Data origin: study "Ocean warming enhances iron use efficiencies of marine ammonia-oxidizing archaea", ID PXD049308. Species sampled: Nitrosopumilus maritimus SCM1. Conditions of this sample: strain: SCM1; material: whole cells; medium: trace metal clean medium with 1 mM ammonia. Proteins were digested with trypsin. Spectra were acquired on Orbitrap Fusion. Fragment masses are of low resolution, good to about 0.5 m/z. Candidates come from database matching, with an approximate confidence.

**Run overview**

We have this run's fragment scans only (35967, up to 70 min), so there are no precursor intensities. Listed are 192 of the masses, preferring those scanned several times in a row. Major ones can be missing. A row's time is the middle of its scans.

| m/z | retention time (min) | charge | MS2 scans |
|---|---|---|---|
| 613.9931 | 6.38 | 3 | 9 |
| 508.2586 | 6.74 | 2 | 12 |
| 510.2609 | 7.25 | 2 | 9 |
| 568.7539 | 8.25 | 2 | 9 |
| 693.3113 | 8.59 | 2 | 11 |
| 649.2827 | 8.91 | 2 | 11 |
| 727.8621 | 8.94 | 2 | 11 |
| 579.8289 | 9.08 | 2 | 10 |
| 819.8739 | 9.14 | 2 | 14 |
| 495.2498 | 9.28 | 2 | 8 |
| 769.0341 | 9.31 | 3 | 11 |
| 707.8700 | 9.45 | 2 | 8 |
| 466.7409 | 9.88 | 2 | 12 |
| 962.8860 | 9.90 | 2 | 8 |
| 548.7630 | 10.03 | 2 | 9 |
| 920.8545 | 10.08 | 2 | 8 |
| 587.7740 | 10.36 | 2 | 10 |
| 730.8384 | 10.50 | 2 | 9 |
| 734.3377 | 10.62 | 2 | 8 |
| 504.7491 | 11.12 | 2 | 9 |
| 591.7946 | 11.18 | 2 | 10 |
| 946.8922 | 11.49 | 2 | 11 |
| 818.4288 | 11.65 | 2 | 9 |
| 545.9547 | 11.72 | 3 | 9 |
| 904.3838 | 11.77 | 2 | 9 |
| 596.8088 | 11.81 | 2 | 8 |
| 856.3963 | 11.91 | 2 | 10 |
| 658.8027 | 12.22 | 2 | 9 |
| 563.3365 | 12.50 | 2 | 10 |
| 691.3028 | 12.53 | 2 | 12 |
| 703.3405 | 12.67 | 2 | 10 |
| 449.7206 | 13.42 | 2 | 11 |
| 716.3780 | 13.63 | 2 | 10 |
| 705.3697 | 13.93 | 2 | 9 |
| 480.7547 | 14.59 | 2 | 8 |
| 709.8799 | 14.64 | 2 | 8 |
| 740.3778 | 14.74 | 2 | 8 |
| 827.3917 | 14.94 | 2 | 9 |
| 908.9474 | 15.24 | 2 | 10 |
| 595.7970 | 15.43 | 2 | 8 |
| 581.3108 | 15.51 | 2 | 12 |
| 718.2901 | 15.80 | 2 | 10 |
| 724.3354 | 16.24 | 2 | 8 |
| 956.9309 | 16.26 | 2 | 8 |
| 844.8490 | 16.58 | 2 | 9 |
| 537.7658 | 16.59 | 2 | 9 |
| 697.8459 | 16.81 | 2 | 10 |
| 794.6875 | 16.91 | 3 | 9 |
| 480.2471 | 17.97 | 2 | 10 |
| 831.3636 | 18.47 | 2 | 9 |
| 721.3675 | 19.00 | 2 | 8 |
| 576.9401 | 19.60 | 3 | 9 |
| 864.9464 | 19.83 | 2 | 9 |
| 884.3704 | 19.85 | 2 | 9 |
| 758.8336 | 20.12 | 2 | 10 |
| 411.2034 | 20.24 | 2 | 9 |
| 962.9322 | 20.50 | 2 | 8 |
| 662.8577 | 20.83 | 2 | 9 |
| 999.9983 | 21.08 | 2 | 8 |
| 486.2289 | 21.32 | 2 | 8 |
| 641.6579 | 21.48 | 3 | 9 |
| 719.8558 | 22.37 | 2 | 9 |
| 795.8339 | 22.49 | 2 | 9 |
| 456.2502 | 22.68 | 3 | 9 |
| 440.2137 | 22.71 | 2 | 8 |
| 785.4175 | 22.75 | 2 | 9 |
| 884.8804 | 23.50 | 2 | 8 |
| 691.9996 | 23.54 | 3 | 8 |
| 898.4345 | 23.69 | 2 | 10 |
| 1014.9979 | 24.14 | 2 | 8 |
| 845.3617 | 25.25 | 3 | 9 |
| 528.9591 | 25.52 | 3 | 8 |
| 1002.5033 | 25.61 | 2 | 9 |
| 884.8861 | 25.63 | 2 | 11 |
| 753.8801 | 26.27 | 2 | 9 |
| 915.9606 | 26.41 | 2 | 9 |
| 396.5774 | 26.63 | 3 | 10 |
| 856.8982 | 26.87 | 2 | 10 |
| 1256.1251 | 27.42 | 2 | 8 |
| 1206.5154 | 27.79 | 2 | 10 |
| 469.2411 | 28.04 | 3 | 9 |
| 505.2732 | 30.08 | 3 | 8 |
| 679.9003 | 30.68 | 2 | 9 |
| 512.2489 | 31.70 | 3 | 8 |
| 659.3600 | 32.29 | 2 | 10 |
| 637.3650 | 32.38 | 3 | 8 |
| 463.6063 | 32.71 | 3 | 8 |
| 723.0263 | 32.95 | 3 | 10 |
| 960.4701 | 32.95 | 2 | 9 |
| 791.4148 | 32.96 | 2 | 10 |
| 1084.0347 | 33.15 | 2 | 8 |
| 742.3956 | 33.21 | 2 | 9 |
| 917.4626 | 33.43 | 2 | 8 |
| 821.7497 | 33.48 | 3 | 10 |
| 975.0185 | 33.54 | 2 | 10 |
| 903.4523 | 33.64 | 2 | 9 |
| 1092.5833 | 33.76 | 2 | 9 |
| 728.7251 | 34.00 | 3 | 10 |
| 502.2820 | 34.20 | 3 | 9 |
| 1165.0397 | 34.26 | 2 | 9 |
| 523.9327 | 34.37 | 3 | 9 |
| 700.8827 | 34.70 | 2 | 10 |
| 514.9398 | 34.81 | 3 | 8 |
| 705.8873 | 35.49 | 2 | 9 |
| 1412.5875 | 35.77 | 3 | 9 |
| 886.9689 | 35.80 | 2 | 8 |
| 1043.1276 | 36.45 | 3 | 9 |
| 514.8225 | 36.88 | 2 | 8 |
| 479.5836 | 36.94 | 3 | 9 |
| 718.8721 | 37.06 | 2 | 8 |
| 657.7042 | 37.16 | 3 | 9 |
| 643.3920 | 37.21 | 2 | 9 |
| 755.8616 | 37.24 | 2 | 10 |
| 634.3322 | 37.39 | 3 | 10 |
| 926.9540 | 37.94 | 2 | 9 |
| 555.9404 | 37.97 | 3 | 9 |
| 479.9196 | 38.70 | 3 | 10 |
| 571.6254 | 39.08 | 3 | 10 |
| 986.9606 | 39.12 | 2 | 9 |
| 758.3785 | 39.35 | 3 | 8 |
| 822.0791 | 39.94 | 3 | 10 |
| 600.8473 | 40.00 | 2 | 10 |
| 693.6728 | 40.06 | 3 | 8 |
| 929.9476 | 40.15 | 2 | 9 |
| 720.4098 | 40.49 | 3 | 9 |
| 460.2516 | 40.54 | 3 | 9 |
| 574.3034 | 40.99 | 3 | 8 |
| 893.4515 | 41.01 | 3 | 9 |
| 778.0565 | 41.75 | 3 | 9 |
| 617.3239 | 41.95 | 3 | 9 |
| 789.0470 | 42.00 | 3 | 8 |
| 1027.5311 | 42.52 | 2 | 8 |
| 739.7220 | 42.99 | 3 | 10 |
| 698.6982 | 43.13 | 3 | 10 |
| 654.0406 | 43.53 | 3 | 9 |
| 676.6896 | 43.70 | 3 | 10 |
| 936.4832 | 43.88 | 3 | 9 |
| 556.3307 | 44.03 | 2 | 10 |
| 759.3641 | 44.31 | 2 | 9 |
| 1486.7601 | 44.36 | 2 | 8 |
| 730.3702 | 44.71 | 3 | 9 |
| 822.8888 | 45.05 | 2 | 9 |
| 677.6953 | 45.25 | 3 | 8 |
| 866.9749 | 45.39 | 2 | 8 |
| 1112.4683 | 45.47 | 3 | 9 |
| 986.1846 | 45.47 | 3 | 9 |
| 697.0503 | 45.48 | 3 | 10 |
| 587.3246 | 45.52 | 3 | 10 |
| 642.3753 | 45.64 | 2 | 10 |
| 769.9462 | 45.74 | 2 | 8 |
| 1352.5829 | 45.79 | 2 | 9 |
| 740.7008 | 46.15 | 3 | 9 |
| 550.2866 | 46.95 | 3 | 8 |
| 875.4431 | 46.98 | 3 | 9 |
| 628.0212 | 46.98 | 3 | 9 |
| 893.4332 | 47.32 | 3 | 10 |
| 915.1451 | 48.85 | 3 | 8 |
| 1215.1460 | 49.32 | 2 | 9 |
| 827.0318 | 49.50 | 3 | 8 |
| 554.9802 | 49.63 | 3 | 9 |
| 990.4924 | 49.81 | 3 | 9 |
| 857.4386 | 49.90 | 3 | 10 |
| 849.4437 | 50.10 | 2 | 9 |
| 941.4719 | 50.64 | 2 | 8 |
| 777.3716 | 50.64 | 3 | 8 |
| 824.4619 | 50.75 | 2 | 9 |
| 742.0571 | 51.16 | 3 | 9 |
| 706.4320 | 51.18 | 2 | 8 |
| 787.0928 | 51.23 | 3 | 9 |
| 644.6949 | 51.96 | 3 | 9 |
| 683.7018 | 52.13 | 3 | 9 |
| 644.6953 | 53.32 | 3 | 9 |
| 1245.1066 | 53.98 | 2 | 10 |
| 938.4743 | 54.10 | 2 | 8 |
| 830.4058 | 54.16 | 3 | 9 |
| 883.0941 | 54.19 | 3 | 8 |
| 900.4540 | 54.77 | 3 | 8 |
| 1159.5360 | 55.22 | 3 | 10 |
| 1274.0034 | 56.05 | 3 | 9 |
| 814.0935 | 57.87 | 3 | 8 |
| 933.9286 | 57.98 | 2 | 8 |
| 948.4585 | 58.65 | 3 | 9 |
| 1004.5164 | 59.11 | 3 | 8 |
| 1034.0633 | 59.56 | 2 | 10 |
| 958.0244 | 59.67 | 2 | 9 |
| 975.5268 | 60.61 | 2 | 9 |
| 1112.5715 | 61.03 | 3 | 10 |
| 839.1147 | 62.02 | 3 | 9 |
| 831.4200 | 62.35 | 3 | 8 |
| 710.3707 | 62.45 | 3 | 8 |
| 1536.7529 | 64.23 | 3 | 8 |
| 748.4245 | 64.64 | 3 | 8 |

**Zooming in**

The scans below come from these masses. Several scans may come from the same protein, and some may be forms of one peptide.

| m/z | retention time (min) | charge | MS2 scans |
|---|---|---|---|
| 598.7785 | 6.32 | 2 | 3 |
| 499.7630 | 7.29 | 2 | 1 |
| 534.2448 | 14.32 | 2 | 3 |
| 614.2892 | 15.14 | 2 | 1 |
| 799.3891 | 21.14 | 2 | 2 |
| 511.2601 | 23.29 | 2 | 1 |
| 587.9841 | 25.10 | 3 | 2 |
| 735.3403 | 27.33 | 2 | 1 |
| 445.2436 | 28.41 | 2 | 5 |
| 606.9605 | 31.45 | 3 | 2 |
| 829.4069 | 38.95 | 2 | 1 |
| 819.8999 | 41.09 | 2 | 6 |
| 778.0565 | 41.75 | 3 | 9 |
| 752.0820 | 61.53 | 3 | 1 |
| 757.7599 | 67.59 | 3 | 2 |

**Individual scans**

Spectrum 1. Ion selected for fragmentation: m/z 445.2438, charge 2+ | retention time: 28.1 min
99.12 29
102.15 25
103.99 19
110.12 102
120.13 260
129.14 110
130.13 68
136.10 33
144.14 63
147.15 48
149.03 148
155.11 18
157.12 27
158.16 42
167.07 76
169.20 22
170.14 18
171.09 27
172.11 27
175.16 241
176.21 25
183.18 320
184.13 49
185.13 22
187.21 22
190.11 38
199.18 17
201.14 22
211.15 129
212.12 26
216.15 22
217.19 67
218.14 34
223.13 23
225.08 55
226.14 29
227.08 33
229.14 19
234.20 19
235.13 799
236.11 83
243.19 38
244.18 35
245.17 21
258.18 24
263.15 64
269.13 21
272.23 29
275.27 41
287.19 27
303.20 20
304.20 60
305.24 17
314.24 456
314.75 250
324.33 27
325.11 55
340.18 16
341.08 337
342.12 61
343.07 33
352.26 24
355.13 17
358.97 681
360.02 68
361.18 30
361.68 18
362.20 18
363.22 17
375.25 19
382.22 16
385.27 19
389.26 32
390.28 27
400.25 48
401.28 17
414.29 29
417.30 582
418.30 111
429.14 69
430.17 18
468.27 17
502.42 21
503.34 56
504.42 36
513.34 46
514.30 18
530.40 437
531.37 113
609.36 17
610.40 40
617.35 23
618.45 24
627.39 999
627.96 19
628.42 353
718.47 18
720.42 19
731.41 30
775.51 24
Possible sequences:
- DFPILER (99%)
Source protein: Cysteine desulfurase (Nmar_0497, A9A1A7)
Fragment ions: 120.13 Imm-F; 157.12 y1-H2O; 158.16 y1-NH3; 175.16 y1; 235.13 a2; 263.15 b2; 287.19 y2-NH3; 304.20 y2; 314.24 y5(2+); 400.25 y3-NH3; 401.28 y3-NH3 M+1; 417.30 y3; 418.30 y3 M+1; 513.34 y4-NH3; 514.30 y4-NH3 M+1; 530.40 y4; 531.37 y4 M+1; 610.40 y5-NH3; 627.39 y5

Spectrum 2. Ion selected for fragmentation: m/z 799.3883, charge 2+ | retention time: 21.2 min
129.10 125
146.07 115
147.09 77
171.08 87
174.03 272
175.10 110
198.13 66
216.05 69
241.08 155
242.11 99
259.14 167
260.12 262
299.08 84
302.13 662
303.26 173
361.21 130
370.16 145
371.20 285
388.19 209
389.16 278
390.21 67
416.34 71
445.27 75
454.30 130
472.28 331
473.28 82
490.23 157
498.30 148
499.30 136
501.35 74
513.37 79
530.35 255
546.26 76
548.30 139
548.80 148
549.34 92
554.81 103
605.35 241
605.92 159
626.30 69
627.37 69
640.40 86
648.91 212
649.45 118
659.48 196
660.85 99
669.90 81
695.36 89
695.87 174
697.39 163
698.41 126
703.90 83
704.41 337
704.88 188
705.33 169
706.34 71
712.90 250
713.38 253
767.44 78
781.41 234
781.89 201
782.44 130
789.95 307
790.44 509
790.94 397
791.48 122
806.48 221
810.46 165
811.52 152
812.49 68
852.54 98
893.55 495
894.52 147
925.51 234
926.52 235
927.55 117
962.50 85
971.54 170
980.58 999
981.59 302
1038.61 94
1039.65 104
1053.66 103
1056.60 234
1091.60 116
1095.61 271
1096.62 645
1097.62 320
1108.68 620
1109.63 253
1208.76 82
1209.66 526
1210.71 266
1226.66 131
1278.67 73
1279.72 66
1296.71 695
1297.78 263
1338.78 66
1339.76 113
Possible sequences:
- [Acetyl]-MQSTQSSFENLRK (99%)
Source protein: Cysteine desulfurase (Nmar_0497, A9A1A7)
Fragment ions: 129.10 y1-H2O; 146.07 a1; 174.03 b1; 302.13 b2; 303.26 y2; 361.21 a3; 371.20 b3-H2O; 389.16 b3; 390.21 b3 M+1; 416.34 y3; 472.28 b4-H2O; 490.23 b4; 513.37 y4-NH3; 530.35 y4; 554.81 y9(2+); 605.35 y10(2+); 648.91 y11(2+); 659.48 y5; 712.90 y12(2+); 790.44 precursor-H2O(2+); 806.48 y6; 893.55 y7; 894.52 y7 M+1; 962.50 y8-H2O; 980.58 y8; 981.59 y8 M+1; 1091.60 y9-NH3; 1108.68 y9; 1109.63 y9 M+1; 1209.66 y10; 1210.71 y10 M+1; 1296.71 y11; 1297.78 y11 M+1

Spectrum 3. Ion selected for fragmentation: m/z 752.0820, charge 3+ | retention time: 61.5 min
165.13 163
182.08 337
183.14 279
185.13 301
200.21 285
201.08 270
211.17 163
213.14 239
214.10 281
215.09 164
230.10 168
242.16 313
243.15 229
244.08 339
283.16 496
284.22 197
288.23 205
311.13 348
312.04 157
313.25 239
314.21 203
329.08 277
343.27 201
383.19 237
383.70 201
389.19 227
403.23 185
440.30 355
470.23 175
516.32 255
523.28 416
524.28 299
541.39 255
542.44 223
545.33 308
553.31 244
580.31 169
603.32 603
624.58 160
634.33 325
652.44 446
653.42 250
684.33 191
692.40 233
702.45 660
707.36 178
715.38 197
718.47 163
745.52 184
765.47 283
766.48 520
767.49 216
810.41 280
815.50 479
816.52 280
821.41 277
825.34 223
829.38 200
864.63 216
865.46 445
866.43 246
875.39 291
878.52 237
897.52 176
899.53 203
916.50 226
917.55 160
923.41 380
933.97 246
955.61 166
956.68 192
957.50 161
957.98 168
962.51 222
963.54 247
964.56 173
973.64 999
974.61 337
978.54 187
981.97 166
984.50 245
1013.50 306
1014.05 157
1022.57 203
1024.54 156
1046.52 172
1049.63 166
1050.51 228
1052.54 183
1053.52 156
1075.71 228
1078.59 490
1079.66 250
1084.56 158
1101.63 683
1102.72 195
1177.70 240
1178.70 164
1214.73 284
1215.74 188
Possible sequences:
- [Gln->pyro-Glu]-QSLQTGETLVLQGTLVSLVER (99%)
Source protein: Ammonia monooxygenase, subunit B (Nmar_1503, A9A4U5)
Fragment ions: 182.08 b2-NH3; 403.23 y3; 440.30 b4; 516.32 y4; 523.28 b5-H2O; 580.31 b6-H2O; 603.32 y5; 702.45 y6; 810.41 b8-H2O; 815.50 y7; 816.52 y7 M+1; 916.50 y8; 917.55 y8 M+1; 955.61 y9-H2O; 973.64 y9; 974.61 y9 M+1; 1022.57 b10-H2O; 1101.63 y10; 1102.72 y10 M+1; 1214.73 y11; 1215.74 y11 M+1

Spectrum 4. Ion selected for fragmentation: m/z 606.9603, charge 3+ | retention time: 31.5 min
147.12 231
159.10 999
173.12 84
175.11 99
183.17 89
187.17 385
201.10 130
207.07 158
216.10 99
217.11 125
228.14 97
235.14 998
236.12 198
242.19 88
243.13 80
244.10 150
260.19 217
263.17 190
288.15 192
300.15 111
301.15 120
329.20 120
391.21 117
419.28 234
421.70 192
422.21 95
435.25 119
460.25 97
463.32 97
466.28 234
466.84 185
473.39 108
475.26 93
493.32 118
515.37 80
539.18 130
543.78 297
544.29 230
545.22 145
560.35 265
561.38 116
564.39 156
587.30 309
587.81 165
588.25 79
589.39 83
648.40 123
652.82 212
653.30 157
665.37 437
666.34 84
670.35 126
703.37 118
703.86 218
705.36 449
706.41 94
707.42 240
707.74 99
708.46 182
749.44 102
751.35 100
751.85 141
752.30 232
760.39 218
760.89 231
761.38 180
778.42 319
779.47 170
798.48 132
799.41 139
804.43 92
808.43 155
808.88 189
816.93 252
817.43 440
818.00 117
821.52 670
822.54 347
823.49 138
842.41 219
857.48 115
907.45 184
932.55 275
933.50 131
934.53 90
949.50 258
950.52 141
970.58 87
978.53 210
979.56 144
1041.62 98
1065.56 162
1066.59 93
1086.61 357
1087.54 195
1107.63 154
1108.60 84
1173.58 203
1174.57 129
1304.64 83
Possible sequences:
- SVLNTMSPFHGGGDMIR (99%)
Source protein: Cysteine desulfurase (Nmar_0497, A9A1A7)
Fragment ions: 159.10 a2; 175.11 y1; 187.17 b2; 288.15 y2; 300.15 b3; 419.28 y3; 421.70 y8(2+); 515.37 b5; 543.78 y10(2+); 587.30 y11(2+); 648.40 y6; 652.82 y12(2+); 703.37 y13(2+); 705.36 y7; 706.41 y7 M+1; 760.39 y14(2+); 816.93 y15(2+); 842.41 y8; 1086.61 y10; 1087.54 y10 M+1; 1173.58 y11; 1174.57 y11 M+1; 1304.64 y12

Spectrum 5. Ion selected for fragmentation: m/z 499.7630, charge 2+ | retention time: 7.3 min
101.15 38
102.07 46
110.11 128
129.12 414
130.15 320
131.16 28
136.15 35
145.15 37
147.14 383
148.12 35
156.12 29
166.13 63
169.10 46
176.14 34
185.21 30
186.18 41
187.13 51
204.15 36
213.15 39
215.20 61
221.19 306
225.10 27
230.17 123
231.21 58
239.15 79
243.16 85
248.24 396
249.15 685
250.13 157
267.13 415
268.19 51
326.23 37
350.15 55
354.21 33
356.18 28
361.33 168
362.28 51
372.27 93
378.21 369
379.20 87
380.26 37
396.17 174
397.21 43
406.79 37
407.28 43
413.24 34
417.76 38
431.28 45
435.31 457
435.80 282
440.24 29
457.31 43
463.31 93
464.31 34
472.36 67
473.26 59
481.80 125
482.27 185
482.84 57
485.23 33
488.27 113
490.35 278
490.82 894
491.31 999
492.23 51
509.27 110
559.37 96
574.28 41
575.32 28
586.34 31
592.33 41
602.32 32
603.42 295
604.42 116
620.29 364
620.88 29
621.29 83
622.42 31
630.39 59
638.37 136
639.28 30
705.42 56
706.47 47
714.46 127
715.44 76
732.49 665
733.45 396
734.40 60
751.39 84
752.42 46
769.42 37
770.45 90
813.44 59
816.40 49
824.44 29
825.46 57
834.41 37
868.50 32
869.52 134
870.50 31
Possible sequences:
- EHEIELTK (99%)
Source protein: Cysteine desulfurase (Nmar_0497, A9A1A7)
Fragment ions: 102.07 a1; 110.11 Imm-H; 129.12 y1-H2O; 147.14 y1; 230.17 y2-H2O; 239.15 a2; 248.24 y2; 249.15 b2-H2O; 267.13 b2; 361.33 y3; 362.28 y3 M+1; 378.21 b3-H2O; 379.20 b3-H2O M+1; 396.17 b3; 397.21 b3 M+1; 435.31 y7(2+); 472.36 y4-H2O; 490.35 y4; 490.82 precursor-H2O(2+); 509.27 b4; 603.42 y5; 604.42 y5 M+1; 620.29 b5-H2O; 638.37 b5; 639.28 b5 M+1; 714.46 y6-H2O; 732.49 y6; 733.45 y6 M+1; 751.39 b6; 752.42 b6 M+1; 834.41 b7-H2O; 869.52 y7; 870.50 y7 M+1

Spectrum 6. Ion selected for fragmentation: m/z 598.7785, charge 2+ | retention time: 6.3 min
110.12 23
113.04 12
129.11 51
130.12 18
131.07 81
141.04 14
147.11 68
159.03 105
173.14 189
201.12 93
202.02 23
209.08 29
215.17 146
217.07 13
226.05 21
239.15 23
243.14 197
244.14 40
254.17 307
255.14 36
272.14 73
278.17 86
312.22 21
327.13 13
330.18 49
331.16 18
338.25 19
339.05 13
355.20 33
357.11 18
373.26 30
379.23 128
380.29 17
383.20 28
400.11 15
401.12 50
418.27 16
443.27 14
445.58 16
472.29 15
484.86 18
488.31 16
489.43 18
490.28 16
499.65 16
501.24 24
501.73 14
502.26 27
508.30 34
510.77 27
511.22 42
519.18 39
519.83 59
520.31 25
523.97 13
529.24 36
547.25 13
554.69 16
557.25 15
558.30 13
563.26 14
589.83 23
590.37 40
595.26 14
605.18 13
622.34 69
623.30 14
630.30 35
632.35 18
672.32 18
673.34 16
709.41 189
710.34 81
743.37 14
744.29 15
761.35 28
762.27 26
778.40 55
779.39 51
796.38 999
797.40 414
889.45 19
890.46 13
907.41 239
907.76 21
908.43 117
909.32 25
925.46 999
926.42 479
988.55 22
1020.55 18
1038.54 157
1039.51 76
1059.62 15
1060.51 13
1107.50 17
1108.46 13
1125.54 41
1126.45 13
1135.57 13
Possible sequences:
- ASIESSNETMK (99%)
Source protein: Uncharacterized protein (Nmar_1595, A9A613)
Fragment ions: 129.11 y1-H2O; 131.07 a2; 147.11 y1; 159.03 b2; 254.17 b3-H2O; 272.14 b3; 278.17 y2; 355.20 y6(2+); 373.26 a4; 379.23 y3; 380.29 y3 M+1; 383.20 b4-H2O; 401.12 b4; 508.30 y4; 519.83 y9(2+); 589.83 precursor-H2O(2+); 622.34 y5; 623.30 y5 M+1; 709.41 y6; 710.34 y6 M+1; 778.40 y7-H2O; 796.38 y7; 797.40 y7 M+1; 907.41 y8-H2O; 925.46 y8; 926.42 y8 M+1; 1038.54 y9; 1039.51 y9 M+1; 1125.54 y10; 1126.45 y10 M+1

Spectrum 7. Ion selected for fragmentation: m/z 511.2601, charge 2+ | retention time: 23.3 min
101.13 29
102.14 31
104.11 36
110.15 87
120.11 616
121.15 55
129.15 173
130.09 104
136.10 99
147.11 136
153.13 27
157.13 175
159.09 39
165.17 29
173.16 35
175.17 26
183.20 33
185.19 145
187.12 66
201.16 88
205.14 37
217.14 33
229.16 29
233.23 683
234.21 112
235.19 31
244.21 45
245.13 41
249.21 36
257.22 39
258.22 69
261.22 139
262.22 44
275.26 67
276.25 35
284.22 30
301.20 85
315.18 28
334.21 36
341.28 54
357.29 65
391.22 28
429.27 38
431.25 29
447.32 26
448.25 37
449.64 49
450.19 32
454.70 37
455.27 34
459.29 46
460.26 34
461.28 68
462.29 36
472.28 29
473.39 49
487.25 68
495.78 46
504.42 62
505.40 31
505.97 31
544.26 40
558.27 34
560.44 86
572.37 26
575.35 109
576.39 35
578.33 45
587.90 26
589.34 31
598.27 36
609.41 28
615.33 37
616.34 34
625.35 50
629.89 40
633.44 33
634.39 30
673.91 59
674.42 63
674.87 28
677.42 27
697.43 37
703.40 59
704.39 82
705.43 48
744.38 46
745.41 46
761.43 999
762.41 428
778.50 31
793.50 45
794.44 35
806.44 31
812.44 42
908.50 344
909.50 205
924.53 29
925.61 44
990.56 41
Possible sequences:
- LFGENWQK (99%)
Source protein: Uncharacterized protein (Nmar_1595, A9A613)
Fragment ions: 120.11 Imm-F; 129.15 y1-H2O; 147.11 y1; 159.09 Imm-W; 233.23 a2; 257.22 y2-H2O; 258.22 y2-NH3; 261.22 b2; 275.26 y2; 301.20 b3-NH3; 429.27 b4-H2O; 447.32 b4; 461.28 y3; 544.26 b5-NH3; 558.27 y4-NH3; 575.35 y4; 576.39 y4 M+1; 704.39 y5; 705.43 y5 M+1; 744.38 y6-NH3; 761.43 y6; 762.41 y6 M+1; 908.50 y7; 909.50 y7 M+1

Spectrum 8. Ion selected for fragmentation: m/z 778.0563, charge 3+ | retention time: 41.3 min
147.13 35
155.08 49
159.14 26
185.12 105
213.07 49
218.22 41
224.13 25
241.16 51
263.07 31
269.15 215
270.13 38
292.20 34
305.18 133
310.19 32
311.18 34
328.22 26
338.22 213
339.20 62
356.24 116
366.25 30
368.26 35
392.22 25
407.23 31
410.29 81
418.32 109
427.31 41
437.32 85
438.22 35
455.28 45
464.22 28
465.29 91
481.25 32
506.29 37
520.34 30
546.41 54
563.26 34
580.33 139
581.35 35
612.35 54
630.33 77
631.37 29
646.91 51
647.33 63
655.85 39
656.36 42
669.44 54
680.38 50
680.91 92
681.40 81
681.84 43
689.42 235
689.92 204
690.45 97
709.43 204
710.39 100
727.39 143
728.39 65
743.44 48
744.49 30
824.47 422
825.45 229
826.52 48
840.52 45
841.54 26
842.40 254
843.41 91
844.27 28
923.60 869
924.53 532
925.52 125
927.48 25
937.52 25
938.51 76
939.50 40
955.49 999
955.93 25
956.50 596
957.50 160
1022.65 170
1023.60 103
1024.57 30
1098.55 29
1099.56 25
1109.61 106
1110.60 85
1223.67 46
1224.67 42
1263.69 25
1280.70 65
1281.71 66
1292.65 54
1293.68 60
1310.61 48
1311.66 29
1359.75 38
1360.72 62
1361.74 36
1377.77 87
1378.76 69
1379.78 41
Possible sequences:
- DPPGNVFDIPGNSVVDYQLSAK (99%)
Source protein: Ammonia monooxygenase, subunit B (Nmar_1503, A9A4U5)
Fragment ions: 147.13 y1; 185.12 a2; 213.07 b2; 218.22 y2; 292.20 b3-H2O; 305.18 y3; 310.19 b3; 418.32 y4; 464.22 b5-NH3; 481.25 b5; 546.41 y5; 563.26 b6-NH3; 580.33 b6; 581.35 b6 M+1; 655.85 b13(2+); 689.42 y13(2+); 709.43 y6; 727.39 b7; 728.39 b7 M+1; 824.47 y7; 825.45 y7 M+1; 842.40 b8; 843.41 b8 M+1; 923.60 y8; 924.53 y8 M+1; 937.52 b9-H2O; 938.51 b9-NH3; 939.50 b9-NH3 M+1; 955.49 b9; 1022.65 y9; 1023.60 y9 M+1; 1109.61 y10 or b11; 1263.69 y12-NH3; 1280.70 y12; 1281.71 y12 M+1; 1292.65 b13-H2O; 1310.61 b13; 1311.66 b13 M+1; 1359.75 y13-H2O; 1377.77 y13; 1378.76 y13 M+1

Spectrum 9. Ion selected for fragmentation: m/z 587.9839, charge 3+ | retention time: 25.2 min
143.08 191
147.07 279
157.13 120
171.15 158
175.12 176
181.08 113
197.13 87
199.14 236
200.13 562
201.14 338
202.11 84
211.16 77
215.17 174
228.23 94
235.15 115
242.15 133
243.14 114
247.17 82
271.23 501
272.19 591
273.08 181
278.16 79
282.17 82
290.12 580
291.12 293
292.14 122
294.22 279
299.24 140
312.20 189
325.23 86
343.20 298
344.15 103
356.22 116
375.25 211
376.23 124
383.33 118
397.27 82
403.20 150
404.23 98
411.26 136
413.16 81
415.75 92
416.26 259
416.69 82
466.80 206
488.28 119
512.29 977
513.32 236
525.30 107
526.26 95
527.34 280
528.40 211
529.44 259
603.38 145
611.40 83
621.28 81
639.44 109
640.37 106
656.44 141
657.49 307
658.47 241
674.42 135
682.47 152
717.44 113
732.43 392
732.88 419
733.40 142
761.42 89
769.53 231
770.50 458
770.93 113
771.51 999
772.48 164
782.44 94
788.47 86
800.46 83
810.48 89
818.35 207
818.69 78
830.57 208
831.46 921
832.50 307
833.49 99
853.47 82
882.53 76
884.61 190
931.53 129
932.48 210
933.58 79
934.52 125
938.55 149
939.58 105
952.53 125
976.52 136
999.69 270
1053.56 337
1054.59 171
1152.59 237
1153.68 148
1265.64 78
Possible sequences:
- AAGVPTLVDGAQAVPHMK (99%)
Source protein: Cysteine desulfurase (Nmar_0497, A9A1A7)
Fragment ions: 143.08 b2; 147.07 y1; 200.13 b3; 271.23 a4; 278.16 y2; 299.24 b4; 397.27 y3-H2O; 512.29 y4; 513.32 y4 M+1; 527.34 y10(2+); 611.40 y5; 674.42 b15(2+); 682.47 y6; 732.88 y14(2+); 810.48 y7; 934.52 b11-H2O; 938.55 y9; 939.58 y9 M+1; 952.53 b11; 1053.56 y10; 1054.59 y10 M+1; 1152.59 y11; 1153.68 y11 M+1; 1265.64 y12

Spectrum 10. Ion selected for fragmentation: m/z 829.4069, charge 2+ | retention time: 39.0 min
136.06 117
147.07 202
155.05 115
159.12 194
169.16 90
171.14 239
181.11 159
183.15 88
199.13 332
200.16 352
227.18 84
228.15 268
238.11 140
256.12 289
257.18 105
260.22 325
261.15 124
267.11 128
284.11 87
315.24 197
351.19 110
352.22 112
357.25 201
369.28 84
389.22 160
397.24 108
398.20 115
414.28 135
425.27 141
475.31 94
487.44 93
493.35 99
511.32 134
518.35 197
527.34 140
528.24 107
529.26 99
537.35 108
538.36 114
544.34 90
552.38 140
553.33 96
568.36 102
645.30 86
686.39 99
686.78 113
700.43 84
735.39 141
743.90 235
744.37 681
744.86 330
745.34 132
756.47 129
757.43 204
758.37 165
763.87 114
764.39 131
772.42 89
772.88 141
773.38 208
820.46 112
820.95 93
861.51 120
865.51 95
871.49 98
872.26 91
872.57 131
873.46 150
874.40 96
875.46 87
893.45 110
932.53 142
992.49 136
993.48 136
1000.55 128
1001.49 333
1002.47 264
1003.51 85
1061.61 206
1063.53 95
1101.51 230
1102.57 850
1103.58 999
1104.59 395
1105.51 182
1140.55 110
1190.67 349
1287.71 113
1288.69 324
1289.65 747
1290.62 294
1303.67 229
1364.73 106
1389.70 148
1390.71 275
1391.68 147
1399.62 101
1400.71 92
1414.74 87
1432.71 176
Possible sequences:
- AVYALAEEATEAYEK (60%)
Source protein: Cysteine desulfurase (Nmar_0497, A9A1A7), if the peptide is right
Fragment ions: 136.06 Imm-Y; 147.07 y1; 171.14 b2; 518.35 b5; 700.43 b7-H2O; 744.37 y13(2+); 820.46 precursor-H2O(2+); 1001.49 b10-H2O; 1002.47 b10-H2O M+1; 1140.55 y10; 1364.73 b13-H2O

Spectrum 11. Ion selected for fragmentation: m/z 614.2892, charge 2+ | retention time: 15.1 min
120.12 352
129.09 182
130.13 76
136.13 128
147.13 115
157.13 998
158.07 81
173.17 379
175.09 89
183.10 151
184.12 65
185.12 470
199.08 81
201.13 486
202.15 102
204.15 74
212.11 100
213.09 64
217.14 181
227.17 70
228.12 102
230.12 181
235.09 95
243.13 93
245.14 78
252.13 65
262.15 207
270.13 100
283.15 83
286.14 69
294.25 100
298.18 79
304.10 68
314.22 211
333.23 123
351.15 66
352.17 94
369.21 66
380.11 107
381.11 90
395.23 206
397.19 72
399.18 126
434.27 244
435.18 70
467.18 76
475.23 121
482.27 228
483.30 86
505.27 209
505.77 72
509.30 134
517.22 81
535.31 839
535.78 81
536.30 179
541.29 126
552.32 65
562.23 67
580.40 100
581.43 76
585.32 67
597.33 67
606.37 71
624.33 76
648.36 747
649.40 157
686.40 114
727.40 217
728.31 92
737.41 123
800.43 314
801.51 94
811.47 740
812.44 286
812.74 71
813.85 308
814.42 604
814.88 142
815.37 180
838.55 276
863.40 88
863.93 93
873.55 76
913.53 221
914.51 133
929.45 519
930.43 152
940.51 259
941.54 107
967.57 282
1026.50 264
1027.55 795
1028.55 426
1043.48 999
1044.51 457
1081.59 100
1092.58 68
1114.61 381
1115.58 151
Possible sequences:
- ALNDSNMSTFK (99%)
Source protein: Uncharacterized protein (Nmar_1595, A9A613)
Fragment ions: 120.12 Imm-F; 129.09 y1-H2O; 147.13 y1; 157.13 a2; 185.12 b2; 294.25 y2; 298.18 y5-H2O(2+); 395.23 y3; 397.19 b4-NH3; 482.27 y4; 597.33 b6-H2O; 727.40 y6; 814.42 y7; 929.45 y8; 930.43 y8 M+1; 1026.50 y9-NH3; 1043.48 y9; 1044.51 y9 M+1; 1081.59 b10

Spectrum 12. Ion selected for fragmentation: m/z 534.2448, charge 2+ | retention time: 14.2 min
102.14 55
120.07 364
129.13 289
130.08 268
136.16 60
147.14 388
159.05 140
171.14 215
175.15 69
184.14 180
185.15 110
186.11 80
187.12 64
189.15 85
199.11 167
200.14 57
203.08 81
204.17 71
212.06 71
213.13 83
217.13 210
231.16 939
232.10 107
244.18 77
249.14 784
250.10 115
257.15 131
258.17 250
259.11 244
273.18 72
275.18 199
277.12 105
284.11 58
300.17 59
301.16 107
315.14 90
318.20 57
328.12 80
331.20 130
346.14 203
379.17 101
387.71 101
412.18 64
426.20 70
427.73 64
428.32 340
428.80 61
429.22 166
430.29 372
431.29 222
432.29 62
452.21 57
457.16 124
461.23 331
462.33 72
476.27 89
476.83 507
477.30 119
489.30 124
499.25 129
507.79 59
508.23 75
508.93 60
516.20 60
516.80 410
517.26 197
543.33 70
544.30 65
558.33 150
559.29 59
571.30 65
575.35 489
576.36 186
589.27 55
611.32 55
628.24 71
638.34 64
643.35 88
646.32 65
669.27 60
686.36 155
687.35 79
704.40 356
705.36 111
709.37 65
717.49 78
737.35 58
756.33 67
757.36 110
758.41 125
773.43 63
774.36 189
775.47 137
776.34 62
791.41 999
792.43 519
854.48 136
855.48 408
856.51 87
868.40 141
Possible sequences:
- EFSENWQK (99%)
Source protein: Uncharacterized protein (Nmar_1595, A9A613)
Fragment ions: 102.14 a1; 120.07 Imm-F; 129.13 y1-H2O; 147.14 y1; 159.05 Imm-W; 249.14 a2; 257.15 y2-H2O; 258.17 y2-NH3; 275.18 y2; 277.12 b2; 346.14 b3-H2O; 461.23 y3; 462.33 y3 M+1; 558.33 y4-NH3; 559.29 y4-NH3 M+1; 575.35 y4; 576.36 y4 M+1; 589.27 b5-H2O; 686.36 y5-H2O; 704.40 y5; 705.36 y5 M+1; 773.43 y6-H2O; 774.36 y6-NH3; 791.41 y6; 792.43 y6 M+1

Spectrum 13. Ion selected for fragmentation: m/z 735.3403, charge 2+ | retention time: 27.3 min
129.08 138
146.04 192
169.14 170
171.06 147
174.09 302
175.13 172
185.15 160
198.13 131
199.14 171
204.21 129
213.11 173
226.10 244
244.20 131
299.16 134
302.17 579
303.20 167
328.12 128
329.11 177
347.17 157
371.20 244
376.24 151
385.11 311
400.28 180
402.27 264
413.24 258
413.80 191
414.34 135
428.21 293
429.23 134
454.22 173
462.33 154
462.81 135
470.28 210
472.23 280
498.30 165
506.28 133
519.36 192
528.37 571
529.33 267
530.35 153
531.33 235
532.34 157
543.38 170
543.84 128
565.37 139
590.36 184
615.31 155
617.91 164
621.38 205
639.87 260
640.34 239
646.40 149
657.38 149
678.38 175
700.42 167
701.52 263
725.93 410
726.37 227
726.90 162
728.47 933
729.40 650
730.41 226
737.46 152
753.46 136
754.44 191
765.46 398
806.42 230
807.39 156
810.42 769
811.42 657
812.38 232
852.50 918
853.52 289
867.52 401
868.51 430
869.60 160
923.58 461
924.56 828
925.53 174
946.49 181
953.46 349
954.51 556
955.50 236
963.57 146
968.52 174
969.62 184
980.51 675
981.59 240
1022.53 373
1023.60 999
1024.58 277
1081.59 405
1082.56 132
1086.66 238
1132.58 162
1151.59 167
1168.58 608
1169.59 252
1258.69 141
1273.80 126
Against scan 2, the neutral mass is about 128.10 Da lighter. The peaks in common include scan 2's b1 and b2. Moved by the same mass: scan 2's y2 to 175.13 (y1 here), y4 to 402.27 (y3 here), y5 to 531.33 (y4 here), y6 to 678.38 (y5 here), y7 to 765.46 (y6 here).
Possible sequences:
- [Acetyl]-MQSTQSSFENLR (99%)
Source protein: Cysteine desulfurase (Nmar_0497, A9A1A7)
Fragment ions: 146.04 a1; 174.09 b1; 175.13 y1; 302.17 b2; 371.20 b3-H2O; 402.27 y3; 462.33 a4; 472.23 b4-H2O; 531.33 y4; 590.36 a5; 678.38 y5; 725.93 precursor-H2O(2+); 765.46 y6; 852.50 y7; 853.52 y7 M+1; 980.51 y8; 981.59 y8 M+1; 1081.59 y9; 1082.56 y9 M+1; 1151.59 y10-NH3; 1168.58 y10; 1169.59 y10 M+1

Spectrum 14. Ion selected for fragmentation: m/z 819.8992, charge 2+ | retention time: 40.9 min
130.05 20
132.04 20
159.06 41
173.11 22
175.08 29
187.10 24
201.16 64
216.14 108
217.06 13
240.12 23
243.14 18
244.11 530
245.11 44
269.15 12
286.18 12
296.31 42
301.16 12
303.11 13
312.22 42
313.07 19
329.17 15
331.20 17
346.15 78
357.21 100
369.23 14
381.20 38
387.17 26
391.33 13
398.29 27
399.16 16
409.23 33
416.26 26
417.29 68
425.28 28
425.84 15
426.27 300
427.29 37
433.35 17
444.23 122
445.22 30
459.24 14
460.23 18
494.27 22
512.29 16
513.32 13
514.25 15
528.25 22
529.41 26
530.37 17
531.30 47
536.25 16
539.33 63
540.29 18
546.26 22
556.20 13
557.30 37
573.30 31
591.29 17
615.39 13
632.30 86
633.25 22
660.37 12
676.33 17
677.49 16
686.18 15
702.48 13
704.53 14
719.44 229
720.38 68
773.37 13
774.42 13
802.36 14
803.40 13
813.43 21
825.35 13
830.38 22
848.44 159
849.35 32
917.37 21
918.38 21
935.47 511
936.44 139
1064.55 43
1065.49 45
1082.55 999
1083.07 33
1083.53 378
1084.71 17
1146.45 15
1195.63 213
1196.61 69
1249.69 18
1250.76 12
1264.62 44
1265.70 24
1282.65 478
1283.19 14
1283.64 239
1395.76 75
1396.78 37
Possible sequences:
- GWISIFSESTNAGNR (99%)
Source protein: Ammonia monooxygenase, subunit B (Nmar_1503, A9A4U5)
Fragment ions: 159.06 Imm-W; 175.08 y1; 216.14 a2; 244.11 b2; 346.15 y3; 357.21 b3; 416.26 a4; 417.29 y4; 426.27 b4-H2O; 444.23 b4; 445.22 b4 M+1; 529.41 a5; 531.30 y5; 539.33 b5-H2O; 540.29 b5-H2O M+1; 557.30 b5; 632.30 y6; 633.25 y6 M+1; 719.44 y7; 720.38 y7 M+1; 830.38 y8-H2O; 848.44 y8; 849.35 y8 M+1; 917.37 y9-H2O; 918.38 y9-NH3; 935.47 y9; 936.44 y9 M+1; 1064.55 y10-H2O; 1065.49 y10-NH3; 1082.55 y10; 1195.63 y11; 1196.61 y11 M+1; 1264.62 y12-H2O; 1282.65 y12; 1395.76 y13; 1396.78 y13 M+1

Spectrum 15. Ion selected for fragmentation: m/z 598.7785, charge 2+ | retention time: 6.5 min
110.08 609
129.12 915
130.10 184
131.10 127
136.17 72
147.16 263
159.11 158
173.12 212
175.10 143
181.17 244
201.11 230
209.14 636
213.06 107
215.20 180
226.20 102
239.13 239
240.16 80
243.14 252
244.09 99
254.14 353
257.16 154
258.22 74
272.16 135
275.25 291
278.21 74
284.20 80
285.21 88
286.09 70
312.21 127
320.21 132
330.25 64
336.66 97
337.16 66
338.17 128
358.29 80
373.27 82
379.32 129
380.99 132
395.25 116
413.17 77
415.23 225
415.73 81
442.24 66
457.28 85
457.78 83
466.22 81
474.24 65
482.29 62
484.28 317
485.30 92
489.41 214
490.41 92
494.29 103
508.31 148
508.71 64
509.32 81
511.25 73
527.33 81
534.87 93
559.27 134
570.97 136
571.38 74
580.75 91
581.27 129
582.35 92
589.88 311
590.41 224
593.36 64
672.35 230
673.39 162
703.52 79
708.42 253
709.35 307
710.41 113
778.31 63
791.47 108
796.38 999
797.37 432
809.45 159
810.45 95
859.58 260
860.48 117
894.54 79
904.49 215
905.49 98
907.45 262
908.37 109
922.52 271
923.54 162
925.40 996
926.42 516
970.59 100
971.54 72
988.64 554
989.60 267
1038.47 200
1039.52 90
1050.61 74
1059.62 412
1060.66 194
Same precursor as scan 6 and at about the same time. The peaks in common include scan 6's y1, y2, y3, y4, y6, y7, y8 and y9.
Possible sequences:
- ASIESSNETMK (99%)
Source protein: Uncharacterized protein (Nmar_1595, A9A613)
Fragment ions: 129.12 y1-H2O; 147.16 y1; 159.11 b2; 254.14 b3-H2O; 272.16 b3; 278.21 y2; 373.27 a4; 379.32 y3; 508.31 y4; 589.88 precursor-H2O(2+); 672.35 b7-NH3; 709.35 y6; 710.41 y6 M+1; 778.31 y7-H2O; 796.38 y7; 797.37 y7 M+1; 907.45 y8-H2O; 908.37 y8-H2O M+1; 925.40 y8; 926.42 y8 M+1; 1038.47 y9; 1039.52 y9 M+1; 1050.61 b10

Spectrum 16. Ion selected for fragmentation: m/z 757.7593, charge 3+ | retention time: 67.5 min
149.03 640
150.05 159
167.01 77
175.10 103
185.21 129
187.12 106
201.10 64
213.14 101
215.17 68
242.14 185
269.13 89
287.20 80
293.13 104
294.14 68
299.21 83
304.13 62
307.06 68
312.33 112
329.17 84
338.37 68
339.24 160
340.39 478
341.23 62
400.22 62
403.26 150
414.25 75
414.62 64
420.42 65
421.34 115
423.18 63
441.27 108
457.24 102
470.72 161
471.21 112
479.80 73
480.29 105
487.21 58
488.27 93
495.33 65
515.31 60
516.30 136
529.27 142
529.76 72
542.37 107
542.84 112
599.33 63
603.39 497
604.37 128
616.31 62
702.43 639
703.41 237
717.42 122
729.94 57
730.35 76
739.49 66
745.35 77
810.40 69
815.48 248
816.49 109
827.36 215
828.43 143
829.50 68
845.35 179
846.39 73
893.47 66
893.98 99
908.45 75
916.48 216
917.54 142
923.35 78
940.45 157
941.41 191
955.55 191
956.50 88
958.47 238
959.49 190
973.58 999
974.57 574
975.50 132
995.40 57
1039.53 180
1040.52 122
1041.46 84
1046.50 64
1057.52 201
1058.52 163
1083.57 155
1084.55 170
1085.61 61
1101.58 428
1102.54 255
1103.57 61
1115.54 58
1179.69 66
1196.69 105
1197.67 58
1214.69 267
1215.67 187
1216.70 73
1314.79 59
Compared with scan 3, this peptide measures about 17.03 Da heavier. The peaks in common include that scan's y4, y5, y6, y7, y8, y9, y10 and y11. Moved by the same mass: that scan's b4 to 457.24.
Possible sequences:
- QSLQTGETLVLQGTLVSLVER (99%)
Source protein: Ammonia monooxygenase, subunit B (Nmar_1503, A9A4U5)
Fragment ions: 175.10 y1; 287.20 y2-NH3; 304.13 y2; 329.17 b3; 403.26 y3; 457.24 b4; 516.30 y4; 529.27 b10(2+); 603.39 y5; 604.37 y5 M+1; 702.43 y6; 703.41 y6 M+1; 815.48 y7; 816.49 y7 M+1; 827.36 b8-H2O; 828.43 b8-H2O M+1; 845.35 b8; 846.39 b8 M+1; 916.48 y8; 917.54 y8 M+1; 940.45 b9-H2O; 941.41 b9-NH3; 955.55 y9-H2O; 958.47 b9; 973.58 y9; 974.57 y9 M+1; 1039.53 b10-H2O; 1040.52 b10-H2O M+1; 1057.52 b10; 1058.52 b10 M+1; 1083.57 y10-H2O; 1084.55 y10-NH3; 1085.61 y10-NH3 M+1; 1101.58 y10; 1102.54 y10 M+1; 1196.69 y11-H2O; 1214.69 y11; 1215.67 y11 M+1

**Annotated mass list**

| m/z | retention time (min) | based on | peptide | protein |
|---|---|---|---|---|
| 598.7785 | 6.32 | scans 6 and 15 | ASIESSNETMK | Uncharacterized protein (A9A613) |
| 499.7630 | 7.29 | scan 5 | EHEIELTK | Cysteine desulfurase (A9A1A7) |
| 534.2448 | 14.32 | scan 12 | EFSENWQK | Uncharacterized protein (A9A613) |
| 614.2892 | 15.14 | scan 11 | ALNDSNMSTFK | Uncharacterized protein (A9A613) |
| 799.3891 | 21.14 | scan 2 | [Acetyl]-MQSTQSSFENLRK | Cysteine desulfurase (A9A1A7) |
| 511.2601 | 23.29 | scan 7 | LFGENWQK | Uncharacterized protein (A9A613) |
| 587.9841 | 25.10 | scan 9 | AAGVPTLVDGAQAVPHMK | Cysteine desulfurase (A9A1A7) |
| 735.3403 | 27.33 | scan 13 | [Acetyl]-MQSTQSSFENLR | Cysteine desulfurase (A9A1A7) |
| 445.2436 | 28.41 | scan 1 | DFPILER | Cysteine desulfurase (A9A1A7) |
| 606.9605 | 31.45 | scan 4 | SVLNTMSPFHGGGDMIR | Cysteine desulfurase (A9A1A7) |
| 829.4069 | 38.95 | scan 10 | AVYALAEEATEAYEK (uncertain) | Cysteine desulfurase (A9A1A7), if the peptide is right |
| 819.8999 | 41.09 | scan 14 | GWISIFSESTNAGNR | Ammonia monooxygenase, subunit B (A9A4U5) |
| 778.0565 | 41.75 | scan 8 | DPPGNVFDIPGNSVVDYQLSAK | Ammonia monooxygenase, subunit B (A9A4U5) |
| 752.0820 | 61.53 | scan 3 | [Gln->pyro-Glu]-QSLQTGETLVLQGTLVSLVER | Ammonia monooxygenase, subunit B (A9A4U5) |
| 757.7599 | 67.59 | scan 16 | QSLQTGETLVLQGTLVSLVER | Ammonia monooxygenase, subunit B (A9A4U5) |

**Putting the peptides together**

- Scans 1, 2, 4, 5, 9 and 13: 6 peptides of Cysteine desulfurase (Nmar_0497, A9A1A7). These scans cover residues 1-20, 197-214, 246-262 and 308-315 of its 414 residues. Scan 10 may belong here too.
- Scans 3, 8, 14 and 16: 3 peptides of Ammonia monooxygenase, subunit B (Nmar_1503, A9A4U5). These scans cover residues 56-76, 80-94 and 101-122 of its 189 residues.
- Scans 6, 7, 11, 12 and 15: 4 peptides of Uncharacterized protein (Nmar_1595, A9A613). These scans cover residues 49-67 and 79-97 of its 137 residues.